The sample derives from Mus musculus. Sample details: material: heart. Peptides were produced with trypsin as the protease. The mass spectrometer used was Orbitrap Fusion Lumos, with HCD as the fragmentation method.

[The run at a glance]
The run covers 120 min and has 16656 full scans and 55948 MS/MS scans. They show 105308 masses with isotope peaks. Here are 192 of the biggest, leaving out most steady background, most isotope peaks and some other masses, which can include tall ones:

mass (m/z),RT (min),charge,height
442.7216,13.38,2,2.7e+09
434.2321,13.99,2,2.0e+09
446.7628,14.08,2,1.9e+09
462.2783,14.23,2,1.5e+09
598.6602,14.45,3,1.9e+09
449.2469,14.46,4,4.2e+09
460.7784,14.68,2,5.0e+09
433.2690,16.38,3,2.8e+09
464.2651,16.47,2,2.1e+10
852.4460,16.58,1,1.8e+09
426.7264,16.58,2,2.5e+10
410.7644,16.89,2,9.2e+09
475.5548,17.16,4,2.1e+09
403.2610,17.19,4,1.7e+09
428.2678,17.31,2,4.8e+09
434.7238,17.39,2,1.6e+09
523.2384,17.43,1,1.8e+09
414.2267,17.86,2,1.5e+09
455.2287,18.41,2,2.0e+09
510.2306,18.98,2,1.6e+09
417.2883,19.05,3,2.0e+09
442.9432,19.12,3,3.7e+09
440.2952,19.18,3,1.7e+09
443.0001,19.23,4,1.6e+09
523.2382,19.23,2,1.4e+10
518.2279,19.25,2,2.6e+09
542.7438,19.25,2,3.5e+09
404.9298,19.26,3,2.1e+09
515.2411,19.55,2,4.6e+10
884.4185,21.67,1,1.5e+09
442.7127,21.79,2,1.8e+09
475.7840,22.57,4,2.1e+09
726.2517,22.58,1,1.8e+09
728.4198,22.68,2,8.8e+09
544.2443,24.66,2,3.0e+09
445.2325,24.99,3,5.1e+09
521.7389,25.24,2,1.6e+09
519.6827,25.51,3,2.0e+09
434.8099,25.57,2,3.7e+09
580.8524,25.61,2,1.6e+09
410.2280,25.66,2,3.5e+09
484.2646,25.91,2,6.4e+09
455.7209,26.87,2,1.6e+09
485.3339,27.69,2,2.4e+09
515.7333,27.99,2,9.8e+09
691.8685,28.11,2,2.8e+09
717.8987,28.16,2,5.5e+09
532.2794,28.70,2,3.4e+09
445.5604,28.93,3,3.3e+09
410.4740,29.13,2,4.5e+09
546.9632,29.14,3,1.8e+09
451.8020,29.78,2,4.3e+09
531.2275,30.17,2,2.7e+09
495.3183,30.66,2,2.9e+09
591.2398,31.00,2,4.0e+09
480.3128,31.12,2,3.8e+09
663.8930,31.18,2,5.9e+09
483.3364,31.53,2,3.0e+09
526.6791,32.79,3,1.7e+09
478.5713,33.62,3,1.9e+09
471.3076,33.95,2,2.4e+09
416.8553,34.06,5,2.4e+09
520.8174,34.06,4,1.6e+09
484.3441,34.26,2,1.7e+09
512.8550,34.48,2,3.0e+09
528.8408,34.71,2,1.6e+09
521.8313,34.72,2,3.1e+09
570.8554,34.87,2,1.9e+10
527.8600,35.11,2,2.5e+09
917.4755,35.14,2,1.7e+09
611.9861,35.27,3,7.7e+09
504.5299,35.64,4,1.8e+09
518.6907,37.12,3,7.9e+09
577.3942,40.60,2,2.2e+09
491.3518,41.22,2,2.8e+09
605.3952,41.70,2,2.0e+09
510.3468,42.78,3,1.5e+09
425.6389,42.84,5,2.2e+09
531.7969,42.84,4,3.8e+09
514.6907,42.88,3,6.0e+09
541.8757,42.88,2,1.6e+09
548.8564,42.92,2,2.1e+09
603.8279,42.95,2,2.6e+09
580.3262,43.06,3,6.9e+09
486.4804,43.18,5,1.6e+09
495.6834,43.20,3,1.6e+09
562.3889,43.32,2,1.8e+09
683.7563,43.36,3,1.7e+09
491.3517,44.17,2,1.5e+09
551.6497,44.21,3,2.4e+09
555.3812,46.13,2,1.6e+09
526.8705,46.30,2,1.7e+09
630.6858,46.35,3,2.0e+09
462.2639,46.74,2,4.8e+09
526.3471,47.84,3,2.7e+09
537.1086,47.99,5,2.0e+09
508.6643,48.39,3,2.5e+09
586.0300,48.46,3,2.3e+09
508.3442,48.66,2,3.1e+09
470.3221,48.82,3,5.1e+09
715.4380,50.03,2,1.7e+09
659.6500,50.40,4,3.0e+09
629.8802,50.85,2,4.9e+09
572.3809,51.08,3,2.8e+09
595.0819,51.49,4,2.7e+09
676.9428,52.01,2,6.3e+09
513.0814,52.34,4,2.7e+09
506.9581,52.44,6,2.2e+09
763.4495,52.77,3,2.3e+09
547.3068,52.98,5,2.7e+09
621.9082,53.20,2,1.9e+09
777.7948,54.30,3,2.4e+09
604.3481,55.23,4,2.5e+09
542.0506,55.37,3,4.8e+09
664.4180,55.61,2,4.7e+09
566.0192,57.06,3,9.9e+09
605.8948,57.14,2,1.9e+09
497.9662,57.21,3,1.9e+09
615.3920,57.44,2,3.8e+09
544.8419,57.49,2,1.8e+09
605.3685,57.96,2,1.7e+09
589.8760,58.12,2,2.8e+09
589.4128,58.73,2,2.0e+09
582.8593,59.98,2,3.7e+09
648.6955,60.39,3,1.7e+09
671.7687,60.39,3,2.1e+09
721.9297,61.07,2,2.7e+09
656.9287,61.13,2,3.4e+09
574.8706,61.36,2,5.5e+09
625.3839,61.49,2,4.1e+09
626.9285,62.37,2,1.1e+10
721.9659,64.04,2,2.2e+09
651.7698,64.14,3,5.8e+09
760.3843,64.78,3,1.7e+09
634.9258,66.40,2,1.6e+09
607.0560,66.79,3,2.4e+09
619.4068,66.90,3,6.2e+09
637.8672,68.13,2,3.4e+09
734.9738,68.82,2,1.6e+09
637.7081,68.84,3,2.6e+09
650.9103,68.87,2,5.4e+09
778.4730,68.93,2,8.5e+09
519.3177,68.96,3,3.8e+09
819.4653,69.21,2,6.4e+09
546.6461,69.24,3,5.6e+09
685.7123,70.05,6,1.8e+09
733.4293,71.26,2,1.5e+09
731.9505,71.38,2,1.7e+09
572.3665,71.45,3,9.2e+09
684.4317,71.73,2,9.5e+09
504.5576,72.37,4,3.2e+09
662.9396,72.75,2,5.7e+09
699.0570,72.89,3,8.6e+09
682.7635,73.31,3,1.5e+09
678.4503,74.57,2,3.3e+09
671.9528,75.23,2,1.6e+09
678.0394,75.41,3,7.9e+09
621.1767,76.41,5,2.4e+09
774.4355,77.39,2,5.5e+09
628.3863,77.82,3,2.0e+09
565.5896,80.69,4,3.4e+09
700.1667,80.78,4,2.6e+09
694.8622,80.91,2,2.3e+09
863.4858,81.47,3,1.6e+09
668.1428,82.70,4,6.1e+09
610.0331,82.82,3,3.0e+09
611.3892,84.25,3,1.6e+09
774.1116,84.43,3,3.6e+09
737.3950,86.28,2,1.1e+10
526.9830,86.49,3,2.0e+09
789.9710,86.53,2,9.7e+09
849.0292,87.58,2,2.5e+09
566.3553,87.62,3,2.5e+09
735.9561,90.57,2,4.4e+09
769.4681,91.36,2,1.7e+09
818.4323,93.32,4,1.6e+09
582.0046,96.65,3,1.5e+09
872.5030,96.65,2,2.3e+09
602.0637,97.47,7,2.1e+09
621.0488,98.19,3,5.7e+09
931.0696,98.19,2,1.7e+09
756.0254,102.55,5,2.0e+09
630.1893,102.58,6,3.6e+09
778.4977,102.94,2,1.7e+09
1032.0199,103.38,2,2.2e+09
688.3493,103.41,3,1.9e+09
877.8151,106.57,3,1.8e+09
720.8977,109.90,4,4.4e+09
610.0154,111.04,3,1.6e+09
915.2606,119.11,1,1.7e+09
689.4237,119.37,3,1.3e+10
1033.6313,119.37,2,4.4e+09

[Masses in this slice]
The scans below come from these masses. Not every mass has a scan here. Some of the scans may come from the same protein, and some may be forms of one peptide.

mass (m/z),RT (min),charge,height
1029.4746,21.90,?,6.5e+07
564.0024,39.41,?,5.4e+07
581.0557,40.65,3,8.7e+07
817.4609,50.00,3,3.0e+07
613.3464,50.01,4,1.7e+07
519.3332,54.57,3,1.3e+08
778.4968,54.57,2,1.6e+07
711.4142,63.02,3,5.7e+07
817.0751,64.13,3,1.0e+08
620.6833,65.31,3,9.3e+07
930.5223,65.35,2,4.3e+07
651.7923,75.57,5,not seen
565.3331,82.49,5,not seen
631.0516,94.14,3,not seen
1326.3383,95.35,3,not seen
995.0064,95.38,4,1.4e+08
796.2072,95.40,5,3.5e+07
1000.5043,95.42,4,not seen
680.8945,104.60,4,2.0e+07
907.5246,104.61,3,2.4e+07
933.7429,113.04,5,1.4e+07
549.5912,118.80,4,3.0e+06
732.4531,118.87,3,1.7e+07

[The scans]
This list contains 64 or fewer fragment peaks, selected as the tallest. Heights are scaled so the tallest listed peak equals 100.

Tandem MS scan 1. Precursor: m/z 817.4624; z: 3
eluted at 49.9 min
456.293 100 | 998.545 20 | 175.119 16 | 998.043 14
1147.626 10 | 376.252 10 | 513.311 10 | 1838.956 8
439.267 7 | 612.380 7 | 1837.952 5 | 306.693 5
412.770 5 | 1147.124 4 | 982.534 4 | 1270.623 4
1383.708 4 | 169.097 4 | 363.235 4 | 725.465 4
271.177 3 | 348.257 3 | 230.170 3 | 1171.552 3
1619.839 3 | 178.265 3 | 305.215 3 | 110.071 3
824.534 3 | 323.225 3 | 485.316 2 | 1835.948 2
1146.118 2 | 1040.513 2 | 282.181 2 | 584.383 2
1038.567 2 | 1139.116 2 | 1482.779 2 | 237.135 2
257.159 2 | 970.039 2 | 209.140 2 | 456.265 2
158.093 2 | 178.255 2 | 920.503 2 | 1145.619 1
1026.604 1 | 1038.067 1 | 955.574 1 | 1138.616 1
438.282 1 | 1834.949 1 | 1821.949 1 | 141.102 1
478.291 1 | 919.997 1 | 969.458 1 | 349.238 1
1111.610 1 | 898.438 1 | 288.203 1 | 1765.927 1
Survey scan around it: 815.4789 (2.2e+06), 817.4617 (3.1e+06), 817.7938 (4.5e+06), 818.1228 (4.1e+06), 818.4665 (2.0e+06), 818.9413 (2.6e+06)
Annotation: 110.071 immonium H, 141.102 int PA-CO, 158.093 y1-NH3, 169.097 int PA, 175.119 y1, 209.140 int HV-CO, 237.135 int HV, 257.159 b2 2+, 271.177 y2-NH3, 282.181 int PAL, 288.203 y2, 305.215 tag ion, 306.693 b3 2+, 348.257 a1, 363.235 b4 2+, 376.252 b1, 412.770 b5 2+, 438.282 y4-H2O, 439.267 y4-NH3, 456.293 y4, 478.291 b6 2+, 485.316 a2, 513.311 b2, 584.383 a3, 612.380 b3, 725.465 b4, 824.534 b5, 919.997 y17 2+, 920.503 y17 2+ isotope, 955.574 b6, 982.534 y9, 998.043 b16 2+, 998.545 b16 2+ isotope, 1026.604 b7, 1038.067 y19 2+, 1038.567 y19 2+ isotope
Possible identities:
  [TMTpro]-AHVIVMAATNRPNSIDPALR (99%)
Source protein: Transitional endoplasmic reticulum ATPase (Vcp, Q01853)

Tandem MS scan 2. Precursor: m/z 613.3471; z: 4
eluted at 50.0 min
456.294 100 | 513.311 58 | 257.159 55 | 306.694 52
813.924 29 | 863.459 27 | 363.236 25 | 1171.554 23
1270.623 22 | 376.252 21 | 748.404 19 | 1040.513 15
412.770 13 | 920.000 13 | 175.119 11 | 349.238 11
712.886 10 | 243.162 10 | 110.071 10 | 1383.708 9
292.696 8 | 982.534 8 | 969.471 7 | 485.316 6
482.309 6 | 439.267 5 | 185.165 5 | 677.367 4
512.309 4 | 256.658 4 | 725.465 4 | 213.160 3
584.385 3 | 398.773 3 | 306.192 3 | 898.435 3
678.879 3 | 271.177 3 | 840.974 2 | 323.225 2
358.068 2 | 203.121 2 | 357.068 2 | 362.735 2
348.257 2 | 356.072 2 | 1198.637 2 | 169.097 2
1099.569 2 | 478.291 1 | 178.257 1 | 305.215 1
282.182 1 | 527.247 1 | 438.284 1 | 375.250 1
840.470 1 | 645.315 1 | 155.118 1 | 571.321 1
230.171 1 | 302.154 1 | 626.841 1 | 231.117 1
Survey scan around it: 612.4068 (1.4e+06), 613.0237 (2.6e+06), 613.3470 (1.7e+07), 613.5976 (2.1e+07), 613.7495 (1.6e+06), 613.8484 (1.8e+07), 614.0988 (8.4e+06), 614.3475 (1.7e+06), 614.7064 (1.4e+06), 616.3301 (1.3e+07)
The same neutral mass as scan 1, at another charge and at about the same time. Recurring here: that scan's b4, b4 2+, b5 2+, b6 2+, y1, y4, y9 and y17 2+.
Annotation: 110.071 immonium H, 169.097 int PA, 175.119 y1, 185.165 int VI-CO, 203.121 int VM-CO, 213.160 int VI, 231.117 int VM, 257.159 b2 2+, 271.177 y2-NH3, 282.182 int PAL, 302.154 int VMA, 305.215 tag ion, 306.694 b3 2+, 348.257 a1, 363.236 b4 2+, 376.252 b1, 412.770 b5 2+, 438.284 y4-H2O, 439.267 y4-NH3, 456.294 y4, 478.291 b6 2+, 485.316 a2, 513.311 b2, 527.247 int PNSID, 571.321 y5, 584.385 a3, 626.841 y11 2+, 677.367 y12 2+, 712.886 y13 2+, 725.465 b4, 748.404 y14 2+, 813.924 y15 2+, 840.470 b13 2+, 840.974 b13 2+ isotope, 863.459 y16 2+, 920.000 y17 2+, 982.534 y9
Possible identities:
  [TMTpro]-AHVIVMAATNRPNSIDPALR (99%)
Source protein: Transitional endoplasmic reticulum ATPase (Vcp, Q01853)

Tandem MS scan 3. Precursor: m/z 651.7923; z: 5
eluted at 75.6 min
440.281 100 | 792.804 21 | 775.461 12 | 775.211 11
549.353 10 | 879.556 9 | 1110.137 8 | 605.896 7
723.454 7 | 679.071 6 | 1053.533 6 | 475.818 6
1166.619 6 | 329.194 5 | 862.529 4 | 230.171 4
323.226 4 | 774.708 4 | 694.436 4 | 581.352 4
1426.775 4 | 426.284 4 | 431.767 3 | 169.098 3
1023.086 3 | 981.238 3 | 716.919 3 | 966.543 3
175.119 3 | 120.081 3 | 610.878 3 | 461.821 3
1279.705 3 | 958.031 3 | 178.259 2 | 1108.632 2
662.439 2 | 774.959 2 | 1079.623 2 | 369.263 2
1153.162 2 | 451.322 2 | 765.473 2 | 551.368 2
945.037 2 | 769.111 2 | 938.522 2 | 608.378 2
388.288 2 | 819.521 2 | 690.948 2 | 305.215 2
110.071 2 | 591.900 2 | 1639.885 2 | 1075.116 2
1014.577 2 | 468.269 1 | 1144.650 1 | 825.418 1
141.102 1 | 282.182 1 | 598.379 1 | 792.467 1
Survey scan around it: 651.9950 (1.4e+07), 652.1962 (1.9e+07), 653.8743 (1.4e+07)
Annotation: 120.081 immonium F, 141.102 int PA-CO, 169.098 int PA, 175.119 y1, 282.182 int PAI, 305.215 tag ion, 329.194 y3, 369.263 b1 2+, 426.284 b2 2+, 431.767 y8-NH3 2+, 440.281 y8 2+, 468.269 y4-NH3, 475.818 b3 2+, 549.353 b4 2+, 551.368 int PAILR, 581.352 y5-NH3, 598.379 y5, 605.896 b5 2+, 608.378 b11 3+, 610.878 y11 2+, 662.439 b6 2+, 679.071 b13 3+, 690.948 b7 2+, 694.436 y6-NH3, 716.919 y13 2+, 765.473 y7-NH3, 769.111 y21 3+, 792.804 b16 3+, 862.529 y8-NH3, 879.556 y8, 958.031 y18-NH3 2+, 966.543 y18 2+, 1014.577 y19-NH3 2+, 1023.086 y19 2+, 1079.623 y20 2+, 1144.650 y21-NH3 2+, 1153.162 y21 2+
Possible identities:
  [TMTpro]-K[TMTpro]NVFIIGATNRPDIIDPAILRPGR (99%)
Source protein: Transitional endoplasmic reticulum ATPase (Vcp, Q01853)

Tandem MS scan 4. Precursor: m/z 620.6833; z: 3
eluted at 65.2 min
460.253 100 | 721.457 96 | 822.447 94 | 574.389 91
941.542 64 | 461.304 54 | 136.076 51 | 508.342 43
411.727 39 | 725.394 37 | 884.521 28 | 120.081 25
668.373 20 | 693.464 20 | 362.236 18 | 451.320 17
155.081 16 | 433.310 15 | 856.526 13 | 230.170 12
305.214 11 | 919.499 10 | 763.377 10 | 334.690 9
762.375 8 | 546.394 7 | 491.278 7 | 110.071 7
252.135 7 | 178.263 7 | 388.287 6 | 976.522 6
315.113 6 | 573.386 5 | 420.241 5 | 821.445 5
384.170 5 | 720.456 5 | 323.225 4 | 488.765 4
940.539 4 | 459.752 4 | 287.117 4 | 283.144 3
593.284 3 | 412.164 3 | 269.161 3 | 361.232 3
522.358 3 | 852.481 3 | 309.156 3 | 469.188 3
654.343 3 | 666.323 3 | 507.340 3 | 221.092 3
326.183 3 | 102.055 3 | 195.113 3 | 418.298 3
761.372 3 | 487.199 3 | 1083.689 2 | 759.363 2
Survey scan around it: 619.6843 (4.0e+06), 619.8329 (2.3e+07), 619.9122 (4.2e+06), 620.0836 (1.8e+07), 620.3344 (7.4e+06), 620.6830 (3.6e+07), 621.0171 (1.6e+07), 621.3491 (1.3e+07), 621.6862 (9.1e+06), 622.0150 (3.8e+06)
Annotation: 120.081 immonium F, 136.076 immonium Y, 155.081 int GP, 195.113 int PP, 221.092 int YG, 252.135 int GPP, 305.214 tag ion, 309.156 int GPPG, 315.113 int PGC[Carbamidomethyl], 334.690 y3 2+, 362.236 b1, 411.727 y5 2+, 412.164 int PPGC[Carbamidomethyl], 433.310 a2, 451.320 y1, 460.253 y6 2+, 461.304 b2, 469.188 int PPGC[Carbamidomethyl]G, 488.765 y7 2+, 508.342 y2, 546.394 a3, 574.389 b3, 668.373 y3, 693.464 a4, 721.457 b4, 725.394 y4, 822.447 y5, 856.526 a5, 884.521 b5, 919.499 y6, 941.542 b6, 976.522 y7
Possible identities:
  [TMTpro]-GVLFYGPPGC[Carbamidomethyl]GK[TMTpro] (99%)
Source protein: Transitional endoplasmic reticulum ATPase (Vcp, Q01853)

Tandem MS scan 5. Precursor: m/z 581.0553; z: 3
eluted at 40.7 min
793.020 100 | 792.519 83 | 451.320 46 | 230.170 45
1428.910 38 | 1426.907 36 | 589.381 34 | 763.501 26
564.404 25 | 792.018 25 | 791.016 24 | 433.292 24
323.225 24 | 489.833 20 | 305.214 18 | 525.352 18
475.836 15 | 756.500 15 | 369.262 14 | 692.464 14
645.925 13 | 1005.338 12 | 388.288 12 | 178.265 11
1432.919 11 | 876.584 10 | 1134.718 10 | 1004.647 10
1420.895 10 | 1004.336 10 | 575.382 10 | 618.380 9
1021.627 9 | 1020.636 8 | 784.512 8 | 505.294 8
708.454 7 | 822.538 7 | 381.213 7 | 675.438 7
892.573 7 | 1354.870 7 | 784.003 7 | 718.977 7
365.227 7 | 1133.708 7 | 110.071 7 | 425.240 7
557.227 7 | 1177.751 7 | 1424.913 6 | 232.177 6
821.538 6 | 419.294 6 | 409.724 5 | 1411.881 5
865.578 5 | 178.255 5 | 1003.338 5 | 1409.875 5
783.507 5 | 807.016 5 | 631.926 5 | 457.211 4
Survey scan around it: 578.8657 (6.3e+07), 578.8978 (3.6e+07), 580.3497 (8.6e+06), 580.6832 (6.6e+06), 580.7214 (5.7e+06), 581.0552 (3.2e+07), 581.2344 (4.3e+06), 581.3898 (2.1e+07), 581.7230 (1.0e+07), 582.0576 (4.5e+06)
Annotation: 305.214 tag ion, 369.262 b1 2+, 433.292 b2 2+, 451.320 y1, 489.833 b3 2+, 525.352 b4 2+, 564.404 y2, 575.382 prec-NH3 3+, 589.381 b5 2+, 645.925 b6 2+, 675.438 y3-NH3, 692.464 y3, 763.501 y4, 865.578 b2, 876.584 y5, 1004.647 y6, 1177.751 b5
Possible identities:
  [TMTpro]-K[TMTpro]QLAQIK[TMTpro] (99%)
Source protein: Transitional endoplasmic reticulum ATPase (Vcp, Q01853)

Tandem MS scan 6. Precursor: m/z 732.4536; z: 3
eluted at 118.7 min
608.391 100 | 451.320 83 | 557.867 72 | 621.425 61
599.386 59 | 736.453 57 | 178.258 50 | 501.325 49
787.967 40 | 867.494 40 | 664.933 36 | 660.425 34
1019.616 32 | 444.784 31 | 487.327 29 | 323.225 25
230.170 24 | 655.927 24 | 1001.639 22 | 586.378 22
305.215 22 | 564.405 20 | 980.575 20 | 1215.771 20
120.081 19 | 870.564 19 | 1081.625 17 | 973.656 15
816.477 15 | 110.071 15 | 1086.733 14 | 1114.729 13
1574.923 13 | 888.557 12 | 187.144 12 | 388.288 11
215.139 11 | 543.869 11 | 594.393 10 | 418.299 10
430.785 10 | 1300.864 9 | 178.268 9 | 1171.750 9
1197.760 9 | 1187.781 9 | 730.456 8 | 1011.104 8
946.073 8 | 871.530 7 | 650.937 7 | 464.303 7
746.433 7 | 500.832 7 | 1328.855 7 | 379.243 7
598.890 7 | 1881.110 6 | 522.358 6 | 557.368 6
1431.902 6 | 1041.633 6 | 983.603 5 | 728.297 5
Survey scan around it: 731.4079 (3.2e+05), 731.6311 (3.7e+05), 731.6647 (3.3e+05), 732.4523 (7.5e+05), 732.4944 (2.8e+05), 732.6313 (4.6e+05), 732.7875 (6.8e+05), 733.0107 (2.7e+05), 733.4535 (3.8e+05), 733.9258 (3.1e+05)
Annotation: 187.144 int LT-CO, 215.139 int LT, 305.215 tag ion, 444.784 b5 2+, 451.320 y1, 501.325 b6 2+, 557.368 b2-NH3, 557.867 b7 2+, 564.405 y2, 599.386 b8-H2O 2+, 608.391 b8 2+, 621.425 y3, 655.927 b9-H2O 2+, 664.933 b9 2+, 730.456 b10 2+, 736.453 y4, 787.967 b11 2+, 816.477 b12 2+, 867.494 y5, 871.530 b5-NH3, 888.557 b5, 980.575 y6, 1001.639 b6, 1081.625 y7, 1086.733 a7, 1114.729 b7, 1187.781 a8, 1197.760 b8-H2O, 1215.771 b8, 1300.864 a9, 1328.855 b9, 1574.923 b11
Possible identities:
  [TMTpro]-RIVSQLLTLMDGLK[TMTpro] (98%)
Source protein: Transitional endoplasmic reticulum ATPase (Vcp, Q01853)

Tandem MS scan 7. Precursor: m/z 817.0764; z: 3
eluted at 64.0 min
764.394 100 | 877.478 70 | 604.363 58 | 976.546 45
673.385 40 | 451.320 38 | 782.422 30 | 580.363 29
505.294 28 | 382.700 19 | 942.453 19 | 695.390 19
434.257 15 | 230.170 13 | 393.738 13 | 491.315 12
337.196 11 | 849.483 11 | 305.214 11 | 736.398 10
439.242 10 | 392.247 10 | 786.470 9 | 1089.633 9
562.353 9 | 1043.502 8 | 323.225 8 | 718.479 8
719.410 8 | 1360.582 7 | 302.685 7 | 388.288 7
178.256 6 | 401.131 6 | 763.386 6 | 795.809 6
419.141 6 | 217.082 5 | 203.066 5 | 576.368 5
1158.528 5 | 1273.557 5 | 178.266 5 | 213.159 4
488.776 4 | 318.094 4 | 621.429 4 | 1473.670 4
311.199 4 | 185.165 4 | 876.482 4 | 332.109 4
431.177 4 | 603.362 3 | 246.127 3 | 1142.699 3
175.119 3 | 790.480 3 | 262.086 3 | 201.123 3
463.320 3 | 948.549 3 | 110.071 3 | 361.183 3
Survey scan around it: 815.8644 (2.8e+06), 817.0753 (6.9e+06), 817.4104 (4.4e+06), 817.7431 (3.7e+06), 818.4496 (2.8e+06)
Annotation: 185.165 int IV-CO, 201.123 int LS, 203.066 int SD, 213.159 int IV, 217.082 int DT, 262.086 int TC[Carbamidomethyl], 305.214 tag ion, 318.094 int SDD, 332.109 int DDT, 419.141 int SDDT, 431.177 int LSDD, 434.257 b1, 451.320 y1, 505.294 b2, 562.353 y2-H2O, 576.368 a3, 580.363 y2, 604.363 b3, 695.390 y3, 736.398 a4, 764.394 b4, 782.422 y4, 849.483 a5, 877.478 b5, 942.453 y5, 948.549 a6, 976.546 b6, 1043.502 y6, 1089.633 b7, 1158.528 y7, 1273.557 y8, 1360.582 y9, 1473.670 y10
Possible identities:
  [TMTpro]-EAVC[Carbamidomethyl]IVLSDDTC[Carbamidomethyl]SDEK[TMTpro] (99%)
Source protein: Transitional endoplasmic reticulum ATPase (Vcp, Q01853)
Looks chimeric with: [TMTpro]-SVPMVPPGIK[TMTpro] (2+, m/z 817.00): 491.315 b2, 621.429 y3, 718.479 y4, 719.410 b4, 1142.699 y8

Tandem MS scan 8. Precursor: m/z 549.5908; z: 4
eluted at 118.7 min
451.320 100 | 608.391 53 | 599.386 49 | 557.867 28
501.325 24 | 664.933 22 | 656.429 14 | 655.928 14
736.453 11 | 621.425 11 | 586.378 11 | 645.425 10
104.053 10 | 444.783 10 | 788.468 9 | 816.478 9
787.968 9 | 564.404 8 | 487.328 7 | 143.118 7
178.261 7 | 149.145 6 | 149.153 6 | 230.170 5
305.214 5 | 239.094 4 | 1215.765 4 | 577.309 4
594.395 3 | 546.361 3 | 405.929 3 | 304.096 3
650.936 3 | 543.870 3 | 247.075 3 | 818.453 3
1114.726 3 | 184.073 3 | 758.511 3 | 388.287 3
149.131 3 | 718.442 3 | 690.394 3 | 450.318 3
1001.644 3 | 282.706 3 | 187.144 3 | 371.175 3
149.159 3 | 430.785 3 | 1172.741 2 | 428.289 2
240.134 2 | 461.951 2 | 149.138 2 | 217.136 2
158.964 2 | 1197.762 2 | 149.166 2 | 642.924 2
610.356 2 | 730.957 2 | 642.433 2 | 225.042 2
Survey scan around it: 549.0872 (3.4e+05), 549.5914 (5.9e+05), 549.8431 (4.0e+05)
Same neutral mass as scan 6, at another charge and at about the same time. Shared peaks include scan 6's b8 2+, b9 2+, b11 2+, b12 2+, y1, y2, y3 and y4.
Annotation: 104.053 immonium M, 247.075 int MD, 282.706 y2 2+, 304.096 int MDG, 305.214 tag ion, 444.783 b5 2+, 451.320 y1, 501.325 b6 2+, 557.867 b7 2+, 564.404 y2, 599.386 b8-H2O 2+, 608.391 b8 2+, 621.425 y3, 655.928 b9-H2O 2+, 656.429 b9-H2O 2+ isotope, 664.933 b9 2+, 718.442 y4-H2O, 736.453 y4, 787.968 b11 2+, 788.468 b11 2+ isotope, 816.478 b12 2+, 1001.644 b6, 1114.726 b7, 1197.762 b8-H2O, 1215.765 b8
Possible identities:
  [TMTpro]-RIVSQLLTLMDGLK[TMTpro] (99%)
Source protein: Transitional endoplasmic reticulum ATPase (Vcp, Q01853)

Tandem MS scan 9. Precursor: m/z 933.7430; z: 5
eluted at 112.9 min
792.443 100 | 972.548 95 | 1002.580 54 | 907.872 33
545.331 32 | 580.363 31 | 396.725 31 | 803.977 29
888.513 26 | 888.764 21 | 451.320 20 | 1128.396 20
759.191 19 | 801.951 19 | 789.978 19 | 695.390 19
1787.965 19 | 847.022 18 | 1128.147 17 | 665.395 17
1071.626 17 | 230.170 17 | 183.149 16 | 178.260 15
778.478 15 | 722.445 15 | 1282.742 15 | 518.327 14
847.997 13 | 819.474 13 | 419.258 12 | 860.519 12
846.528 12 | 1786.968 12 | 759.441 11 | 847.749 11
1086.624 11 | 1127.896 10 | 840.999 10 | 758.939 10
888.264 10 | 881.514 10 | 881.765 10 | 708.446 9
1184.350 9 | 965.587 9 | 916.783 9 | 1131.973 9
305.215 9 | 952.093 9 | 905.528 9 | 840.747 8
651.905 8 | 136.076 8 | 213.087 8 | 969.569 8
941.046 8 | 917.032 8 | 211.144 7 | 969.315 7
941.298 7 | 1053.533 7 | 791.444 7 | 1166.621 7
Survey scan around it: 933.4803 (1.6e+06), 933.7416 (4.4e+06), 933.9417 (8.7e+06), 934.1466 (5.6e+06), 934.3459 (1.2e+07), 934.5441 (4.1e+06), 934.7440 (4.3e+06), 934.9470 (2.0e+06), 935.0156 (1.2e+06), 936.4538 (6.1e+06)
Annotation: 136.076 immonium Y, 183.149 int IP-CO, 211.144 int IP, 213.087 int PD, 305.215 tag ion, 396.725 y4 2+, 419.258 b1, 451.320 y1, 518.327 b2, 580.363 y2, 665.395 b3, 695.390 y3, 778.478 b4, 792.443 y4, 801.951 b12 2+, 905.528 y5, 907.872 y21 3+, 972.548 b15 2+, 1002.580 y6
Possible identities:
  [TMTpro]-NVFIIGATNRPDIIDPAILRPGRLDQLIYIPLPDEK[TMTpro] (90%)
Source protein: Transitional endoplasmic reticulum ATPase (Vcp, Q01853)

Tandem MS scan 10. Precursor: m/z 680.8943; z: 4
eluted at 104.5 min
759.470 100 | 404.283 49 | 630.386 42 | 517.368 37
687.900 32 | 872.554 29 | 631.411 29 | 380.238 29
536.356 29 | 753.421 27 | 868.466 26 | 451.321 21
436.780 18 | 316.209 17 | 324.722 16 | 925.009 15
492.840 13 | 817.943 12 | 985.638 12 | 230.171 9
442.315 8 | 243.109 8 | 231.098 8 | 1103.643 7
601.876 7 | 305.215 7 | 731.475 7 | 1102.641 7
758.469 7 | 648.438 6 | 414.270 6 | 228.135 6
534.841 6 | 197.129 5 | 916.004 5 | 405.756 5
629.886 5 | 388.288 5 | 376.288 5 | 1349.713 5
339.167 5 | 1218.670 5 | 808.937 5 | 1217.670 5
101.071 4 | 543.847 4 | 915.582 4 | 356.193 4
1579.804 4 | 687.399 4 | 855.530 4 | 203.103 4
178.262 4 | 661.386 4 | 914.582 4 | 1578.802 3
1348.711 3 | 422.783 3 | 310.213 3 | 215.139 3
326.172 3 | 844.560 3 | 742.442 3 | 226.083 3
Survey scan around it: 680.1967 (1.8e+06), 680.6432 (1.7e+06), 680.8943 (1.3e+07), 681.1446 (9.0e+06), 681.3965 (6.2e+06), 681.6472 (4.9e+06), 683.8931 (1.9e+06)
Annotation: 101.071 immonium Q, 197.129 int LT-H2O, 203.103 int TE-CO, 215.139 int LT, 228.135 int IN, 231.098 int TE, 243.109 int NQ, 305.215 tag ion, 356.193 int INQ, 376.288 a1, 404.283 b1, 442.315 y2 2+, 451.321 y1, 492.840 y3 2+, 517.368 b2, 536.356 y4 2+, 601.876 y5 2+, 630.386 y6 2+, 631.411 b3, 687.900 y7 2+, 731.475 a4, 742.442 b4-NH3, 753.421 y8 2+, 759.470 b4, 808.937 y9-H2O 2+, 817.943 y9 2+, 844.560 a5, 855.530 b5-NH3, 868.466 y10 2+, 872.554 b5, 916.004 y11-H2O 2+, 925.009 y11 2+, 985.638 b6
Possible identities:
  [TMTpro]-VINQILTEMDGMSTK[TMTpro]K[TMTpro] (99%)
Source protein: Transitional endoplasmic reticulum ATPase (Vcp, Q01853)

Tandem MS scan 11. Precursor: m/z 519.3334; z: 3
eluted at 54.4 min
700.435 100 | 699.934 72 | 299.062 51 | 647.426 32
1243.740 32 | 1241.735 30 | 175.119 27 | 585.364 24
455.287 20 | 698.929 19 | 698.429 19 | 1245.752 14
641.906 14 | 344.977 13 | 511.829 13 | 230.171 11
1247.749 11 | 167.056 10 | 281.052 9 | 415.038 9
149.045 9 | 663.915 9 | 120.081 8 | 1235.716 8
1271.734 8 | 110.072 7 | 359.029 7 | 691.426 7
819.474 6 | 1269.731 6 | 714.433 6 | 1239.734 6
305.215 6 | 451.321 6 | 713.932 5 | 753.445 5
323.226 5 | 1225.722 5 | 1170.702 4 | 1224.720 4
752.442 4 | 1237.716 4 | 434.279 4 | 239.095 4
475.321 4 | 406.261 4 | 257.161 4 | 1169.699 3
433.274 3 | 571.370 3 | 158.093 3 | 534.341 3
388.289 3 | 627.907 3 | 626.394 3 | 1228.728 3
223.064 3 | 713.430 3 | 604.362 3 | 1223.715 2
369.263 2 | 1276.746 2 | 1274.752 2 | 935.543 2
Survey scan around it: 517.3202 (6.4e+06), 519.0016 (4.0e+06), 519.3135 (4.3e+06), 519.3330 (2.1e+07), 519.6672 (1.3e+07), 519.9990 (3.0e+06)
Annotation: 120.081 immonium F, 158.093 y1-NH3, 175.119 y1, 257.161 y2-NH3, 305.215 tag ion, 369.263 b1 2+, 455.287 b3 2+, 511.829 b4 2+, 534.341 y4, 585.364 b5 2+, 641.906 b6 2+, 647.426 y5, 819.474 y7
Possible identities:
  [TMTpro]-K[TMTpro]GDIFLVR (99%)
Source protein: Transitional endoplasmic reticulum ATPase (Vcp, Q01853)

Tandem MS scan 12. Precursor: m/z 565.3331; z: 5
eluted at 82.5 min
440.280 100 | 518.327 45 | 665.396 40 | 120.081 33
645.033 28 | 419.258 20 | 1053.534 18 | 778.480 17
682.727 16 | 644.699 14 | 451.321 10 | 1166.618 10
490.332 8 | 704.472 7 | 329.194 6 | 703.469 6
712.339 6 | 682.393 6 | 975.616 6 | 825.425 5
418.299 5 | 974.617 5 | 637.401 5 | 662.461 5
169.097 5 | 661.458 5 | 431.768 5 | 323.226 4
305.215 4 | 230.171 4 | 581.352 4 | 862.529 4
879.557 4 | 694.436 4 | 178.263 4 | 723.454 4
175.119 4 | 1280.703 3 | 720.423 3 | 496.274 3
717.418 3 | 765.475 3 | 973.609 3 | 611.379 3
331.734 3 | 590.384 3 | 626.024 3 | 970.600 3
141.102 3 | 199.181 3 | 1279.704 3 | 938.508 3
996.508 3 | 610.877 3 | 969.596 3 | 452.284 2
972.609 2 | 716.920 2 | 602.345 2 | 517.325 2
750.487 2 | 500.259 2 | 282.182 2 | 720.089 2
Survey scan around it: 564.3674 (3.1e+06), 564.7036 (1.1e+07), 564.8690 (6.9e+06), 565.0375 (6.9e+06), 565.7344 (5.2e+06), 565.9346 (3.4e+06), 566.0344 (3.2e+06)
Compared with scan 3, the neutral mass is about 432.30 Da lighter. The peaks in common include that scan's y1, y3, y8, y8 2+, y11 2+ and y13 2+.
Annotation: 120.081 immonium F, 141.102 int PA-CO, 169.097 int PA, 175.119 y1, 282.182 int PAI, 305.215 tag ion, 329.194 y3, 419.258 b1, 431.768 y8-NH3 2+, 440.280 y8 2+, 490.332 a2, 518.327 b2, 581.352 y5-NH3, 610.877 y11 2+, 611.379 y11 2+ isotope, 637.401 a3, 644.699 y18 3+, 645.033 y18 3+ isotope, 665.396 b3, 682.393 y19 3+, 694.436 y6-NH3, 716.920 y13 2+, 717.418 y13 2+ isotope, 720.089 y20 3+, 720.423 y20 3+ isotope, 750.487 a4, 765.475 y7-NH3, 778.480 b4, 862.529 y8-NH3, 879.557 y8
Possible identities:
  [TMTpro]-NVFIIGATNRPDIIDPAILRPGR (90%)
Source protein: Transitional endoplasmic reticulum ATPase (Vcp, Q01853)

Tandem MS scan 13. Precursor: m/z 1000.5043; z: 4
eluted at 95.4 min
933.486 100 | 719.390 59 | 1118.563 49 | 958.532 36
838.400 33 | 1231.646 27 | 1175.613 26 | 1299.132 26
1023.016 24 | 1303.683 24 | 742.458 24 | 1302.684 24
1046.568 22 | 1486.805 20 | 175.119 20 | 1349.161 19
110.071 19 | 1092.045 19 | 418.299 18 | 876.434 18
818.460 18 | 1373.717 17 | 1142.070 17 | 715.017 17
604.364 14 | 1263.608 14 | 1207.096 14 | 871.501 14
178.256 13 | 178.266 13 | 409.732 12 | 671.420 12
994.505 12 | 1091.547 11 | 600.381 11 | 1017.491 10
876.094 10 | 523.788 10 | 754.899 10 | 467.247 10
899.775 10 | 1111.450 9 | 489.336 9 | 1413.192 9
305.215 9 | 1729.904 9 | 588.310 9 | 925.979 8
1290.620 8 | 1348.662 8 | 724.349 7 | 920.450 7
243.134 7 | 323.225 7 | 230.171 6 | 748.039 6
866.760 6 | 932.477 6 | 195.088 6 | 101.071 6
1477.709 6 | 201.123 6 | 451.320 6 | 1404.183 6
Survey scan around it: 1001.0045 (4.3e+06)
Annotation: -
Possible identities: unknown

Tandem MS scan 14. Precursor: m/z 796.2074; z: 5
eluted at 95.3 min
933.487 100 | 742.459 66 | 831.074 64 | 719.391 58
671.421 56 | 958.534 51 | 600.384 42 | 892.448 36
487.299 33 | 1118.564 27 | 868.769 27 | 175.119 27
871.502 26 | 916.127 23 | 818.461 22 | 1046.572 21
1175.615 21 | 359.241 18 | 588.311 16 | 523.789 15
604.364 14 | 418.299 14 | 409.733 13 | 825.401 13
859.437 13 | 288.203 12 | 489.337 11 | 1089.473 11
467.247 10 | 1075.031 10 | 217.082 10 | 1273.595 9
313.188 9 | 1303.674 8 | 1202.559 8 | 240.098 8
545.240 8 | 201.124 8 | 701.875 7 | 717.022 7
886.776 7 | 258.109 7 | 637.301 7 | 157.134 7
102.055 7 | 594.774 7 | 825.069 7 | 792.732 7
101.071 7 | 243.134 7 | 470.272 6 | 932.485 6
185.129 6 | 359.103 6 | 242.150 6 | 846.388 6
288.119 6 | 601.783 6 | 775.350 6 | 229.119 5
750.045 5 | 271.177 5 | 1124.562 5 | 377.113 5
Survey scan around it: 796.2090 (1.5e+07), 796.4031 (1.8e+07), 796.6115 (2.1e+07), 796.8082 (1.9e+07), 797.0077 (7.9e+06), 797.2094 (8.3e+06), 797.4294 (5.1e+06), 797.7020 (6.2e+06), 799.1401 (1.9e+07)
Annotation: 101.071 immonium Q, 102.055 immonium E, 157.134 int LA-CO, 175.119 y1, 185.129 int LA, 201.124 int DL-CO, 217.082 int SE, 229.119 int DL, 240.098 int EQ-H2O, 242.150 int LQ, 243.134 int LE, 258.109 int EQ, 271.177 y2-NH3, 288.119 int SEA, 288.203 y2, 313.188 int ALQ, 359.103 int C[Carbamidomethyl]SE-H2O, 359.241 y3, 377.113 int C[Carbamidomethyl]SE, 418.299 b1, 470.272 y4-NH3, 487.299 y4, 489.337 b2, 600.384 y5, 604.364 b3, 671.421 y6, 717.022 b17 3+, 719.391 b4, 742.459 y7, 750.045 b18 3+, 792.732 b20 3+, 818.461 b5, 831.074 b21 3+, 868.769 b22 3+, 871.502 y8, 892.448 b23 3+, 916.127 b24 3+, 933.487 b6, 958.534 y9, 1046.572 b7, 1075.031 b17 2+, 1118.564 y10, 1124.562 b18 2+, 1175.615 b8, 1303.674 b9
Possible identities:
  [TMTpro]-LADDVDLEQVANETHGHVGADLAALC[Carbamidomethyl]SEAALQAIR (99%)
Source protein: Transitional endoplasmic reticulum ATPase (Vcp, Q01853)

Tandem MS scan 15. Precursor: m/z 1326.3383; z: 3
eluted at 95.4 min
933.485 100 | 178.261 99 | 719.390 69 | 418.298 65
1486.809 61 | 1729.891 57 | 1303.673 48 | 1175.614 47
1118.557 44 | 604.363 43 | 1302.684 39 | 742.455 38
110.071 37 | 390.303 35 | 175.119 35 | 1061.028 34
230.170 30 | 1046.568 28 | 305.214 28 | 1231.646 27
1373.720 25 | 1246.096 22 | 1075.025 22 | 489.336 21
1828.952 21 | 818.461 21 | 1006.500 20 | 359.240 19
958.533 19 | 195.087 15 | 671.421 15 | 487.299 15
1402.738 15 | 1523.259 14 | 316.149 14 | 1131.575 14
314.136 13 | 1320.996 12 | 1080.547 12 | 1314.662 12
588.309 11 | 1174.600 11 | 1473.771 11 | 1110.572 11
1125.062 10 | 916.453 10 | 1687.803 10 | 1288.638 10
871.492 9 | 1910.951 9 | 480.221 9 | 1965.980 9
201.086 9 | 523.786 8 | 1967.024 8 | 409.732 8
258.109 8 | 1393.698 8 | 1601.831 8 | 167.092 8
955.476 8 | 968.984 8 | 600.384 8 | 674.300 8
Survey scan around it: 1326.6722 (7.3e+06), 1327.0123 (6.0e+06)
Same neutral mass as scan 14, in a different charge state and at about the same time. Recurring here: scan 14's y3, y4, y5, y6, y7, y8, y9 and y10.
Annotation: 110.071 immonium H, 167.092 int HG-CO, 175.119 y1, 195.087 int HG, 201.086 int EA, 258.109 int EQ, 305.214 tag ion, 359.240 y3, 390.303 a1, 418.298 b1, 487.299 y4, 489.336 b2, 600.384 y5, 604.363 b3, 671.421 y6, 719.390 b4, 742.455 y7, 818.461 b5, 871.492 y8, 933.485 b6, 958.533 y9, 968.984 b15-H2O 2+, 1006.500 b16 2+, 1046.568 b7, 1075.025 b17 2+, 1080.547 y21 2+, 1118.557 y10, 1175.614 b8, 1231.646 y11, 1246.096 b21 2+, 1302.684 y12, 1303.673 b9, 1373.720 y13, 1402.738 b10, 1473.771 b11, 1486.809 y14, 1601.831 y15, 1729.891 y17, 1828.952 y18
Possible identities:
  [TMTpro]-LADDVDLEQVANETHGHVGADLAALC[Carbamidomethyl]SEAALQAIR (99%)
Source protein: Transitional endoplasmic reticulum ATPase (Vcp, Q01853)

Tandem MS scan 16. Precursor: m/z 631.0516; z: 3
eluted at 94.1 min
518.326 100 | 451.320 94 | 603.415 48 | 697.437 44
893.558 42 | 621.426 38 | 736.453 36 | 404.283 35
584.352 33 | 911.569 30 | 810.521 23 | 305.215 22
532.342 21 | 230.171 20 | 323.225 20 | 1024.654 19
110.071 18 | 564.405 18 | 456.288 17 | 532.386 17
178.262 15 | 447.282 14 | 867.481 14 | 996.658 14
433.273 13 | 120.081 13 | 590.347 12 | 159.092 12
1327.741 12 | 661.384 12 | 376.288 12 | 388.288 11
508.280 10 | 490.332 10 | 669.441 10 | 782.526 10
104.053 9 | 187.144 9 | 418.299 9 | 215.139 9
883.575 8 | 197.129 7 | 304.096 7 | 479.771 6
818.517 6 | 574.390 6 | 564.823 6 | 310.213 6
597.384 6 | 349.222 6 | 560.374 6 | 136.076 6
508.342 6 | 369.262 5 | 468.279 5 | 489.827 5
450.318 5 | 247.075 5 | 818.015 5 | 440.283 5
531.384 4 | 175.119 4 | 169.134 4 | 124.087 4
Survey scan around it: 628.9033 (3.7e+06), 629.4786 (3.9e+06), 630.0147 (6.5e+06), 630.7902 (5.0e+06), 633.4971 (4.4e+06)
Relative to scan 8, this peptide measures about 304.20 Da lighter. Shared peaks include scan 8's y1, y2, y3 and y4. Moved by the same mass, divided by the ion's charge: that scan's b6 to 697.437, b6 2+ to 349.222, b7 to 810.521, b8 to 911.569.
Annotation: 104.053 immonium M, 187.144 int LT-CO, 197.129 int LT-H2O, 215.139 int LT, 247.075 int MD, 304.096 int MDG, 305.215 tag ion, 349.222 b6 2+, 369.262 b3, 447.282 b8-H2O 2+, 451.320 y1, 564.405 y2, 584.352 b5, 603.415 y3-H2O, 621.426 y3, 669.441 a6, 697.437 b6, 736.453 y4, 782.526 a7, 810.521 b7, 883.575 a8, 893.558 b8-H2O, 911.569 b8, 996.658 a9, 1024.654 b9, 1327.741 b12
Possible identities:
  RIVSQLLTLMDGLK[TMTpro] (99%)
Source protein: Transitional endoplasmic reticulum ATPase (Vcp, Q01853)

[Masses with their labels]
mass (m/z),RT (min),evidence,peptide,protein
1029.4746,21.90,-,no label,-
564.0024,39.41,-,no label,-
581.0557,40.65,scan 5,[TMTpro]-K[TMTpro]QLAQIK[TMTpro],Vcp
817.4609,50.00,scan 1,[TMTpro]-AHVIVMAATNRPNSIDPALR,Vcp
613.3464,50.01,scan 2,[TMTpro]-AHVIVMAATNRPNSIDPALR,Vcp
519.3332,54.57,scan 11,[TMTpro]-K[TMTpro]GDIFLVR,Vcp
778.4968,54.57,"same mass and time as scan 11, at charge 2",[TMTpro]-K[TMTpro]GDIFLVR,Vcp
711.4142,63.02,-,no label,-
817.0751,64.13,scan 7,[TMTpro]-EAVC[Carbamidomethyl]IVLSDDTC[Carbamidomethyl]SDEK[TMTpro],Vcp
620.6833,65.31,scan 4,[TMTpro]-GVLFYGPPGC[Carbamidomethyl]GK[TMTpro],Vcp
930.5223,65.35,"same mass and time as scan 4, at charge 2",[TMTpro]-GVLFYGPPGC[Carbamidomethyl]GK[TMTpro],Vcp
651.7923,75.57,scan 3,[TMTpro]-K[TMTpro]NVFIIGATNRPDIIDPAILRPGR,Vcp
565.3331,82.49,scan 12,[TMTpro]-NVFIIGATNRPDIIDPAILRPGR,Vcp
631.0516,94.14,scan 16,RIVSQLLTLMDGLK[TMTpro],Vcp
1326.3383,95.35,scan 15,[TMTpro]-LADDVDLEQVANETHGHVGADLAALC[Carbamidomethyl]SEAALQAIR,Vcp
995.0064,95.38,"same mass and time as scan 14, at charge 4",[TMTpro]-LADDVDLEQVANETHGHVGADLAALC[Carbamidomethyl]SEAALQAIR,Vcp
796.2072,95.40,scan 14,[TMTpro]-LADDVDLEQVANETHGHVGADLAALC[Carbamidomethyl]SEAALQAIR,Vcp
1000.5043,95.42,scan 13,no label,-
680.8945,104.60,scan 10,[TMTpro]-VINQILTEMDGMSTK[TMTpro]K[TMTpro],Vcp
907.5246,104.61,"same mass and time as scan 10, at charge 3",[TMTpro]-VINQILTEMDGMSTK[TMTpro]K[TMTpro],Vcp
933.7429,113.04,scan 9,[TMTpro]-NVFIIGATNRPDIIDPAILRPGRLDQLIYIPLPDEK[TMTpro],Vcp
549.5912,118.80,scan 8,[TMTpro]-RIVSQLLTLMDGLK[TMTpro],Vcp
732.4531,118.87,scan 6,[TMTpro]-RIVSQLLTLMDGLK[TMTpro],Vcp

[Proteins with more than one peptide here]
- Scans 1, 2, 3, 4, 5, 6, 7, 8, 9, 10, 11, 12, 14, 15 and 16: 11 peptides of Transitional endoplasmic reticulum ATPase (Vcp, Q01853). These scans cover residues 66-81, 148-155, 211-217, 323-336, 339-358, 390-424, 513-524 and 600-651 of its 806 residues.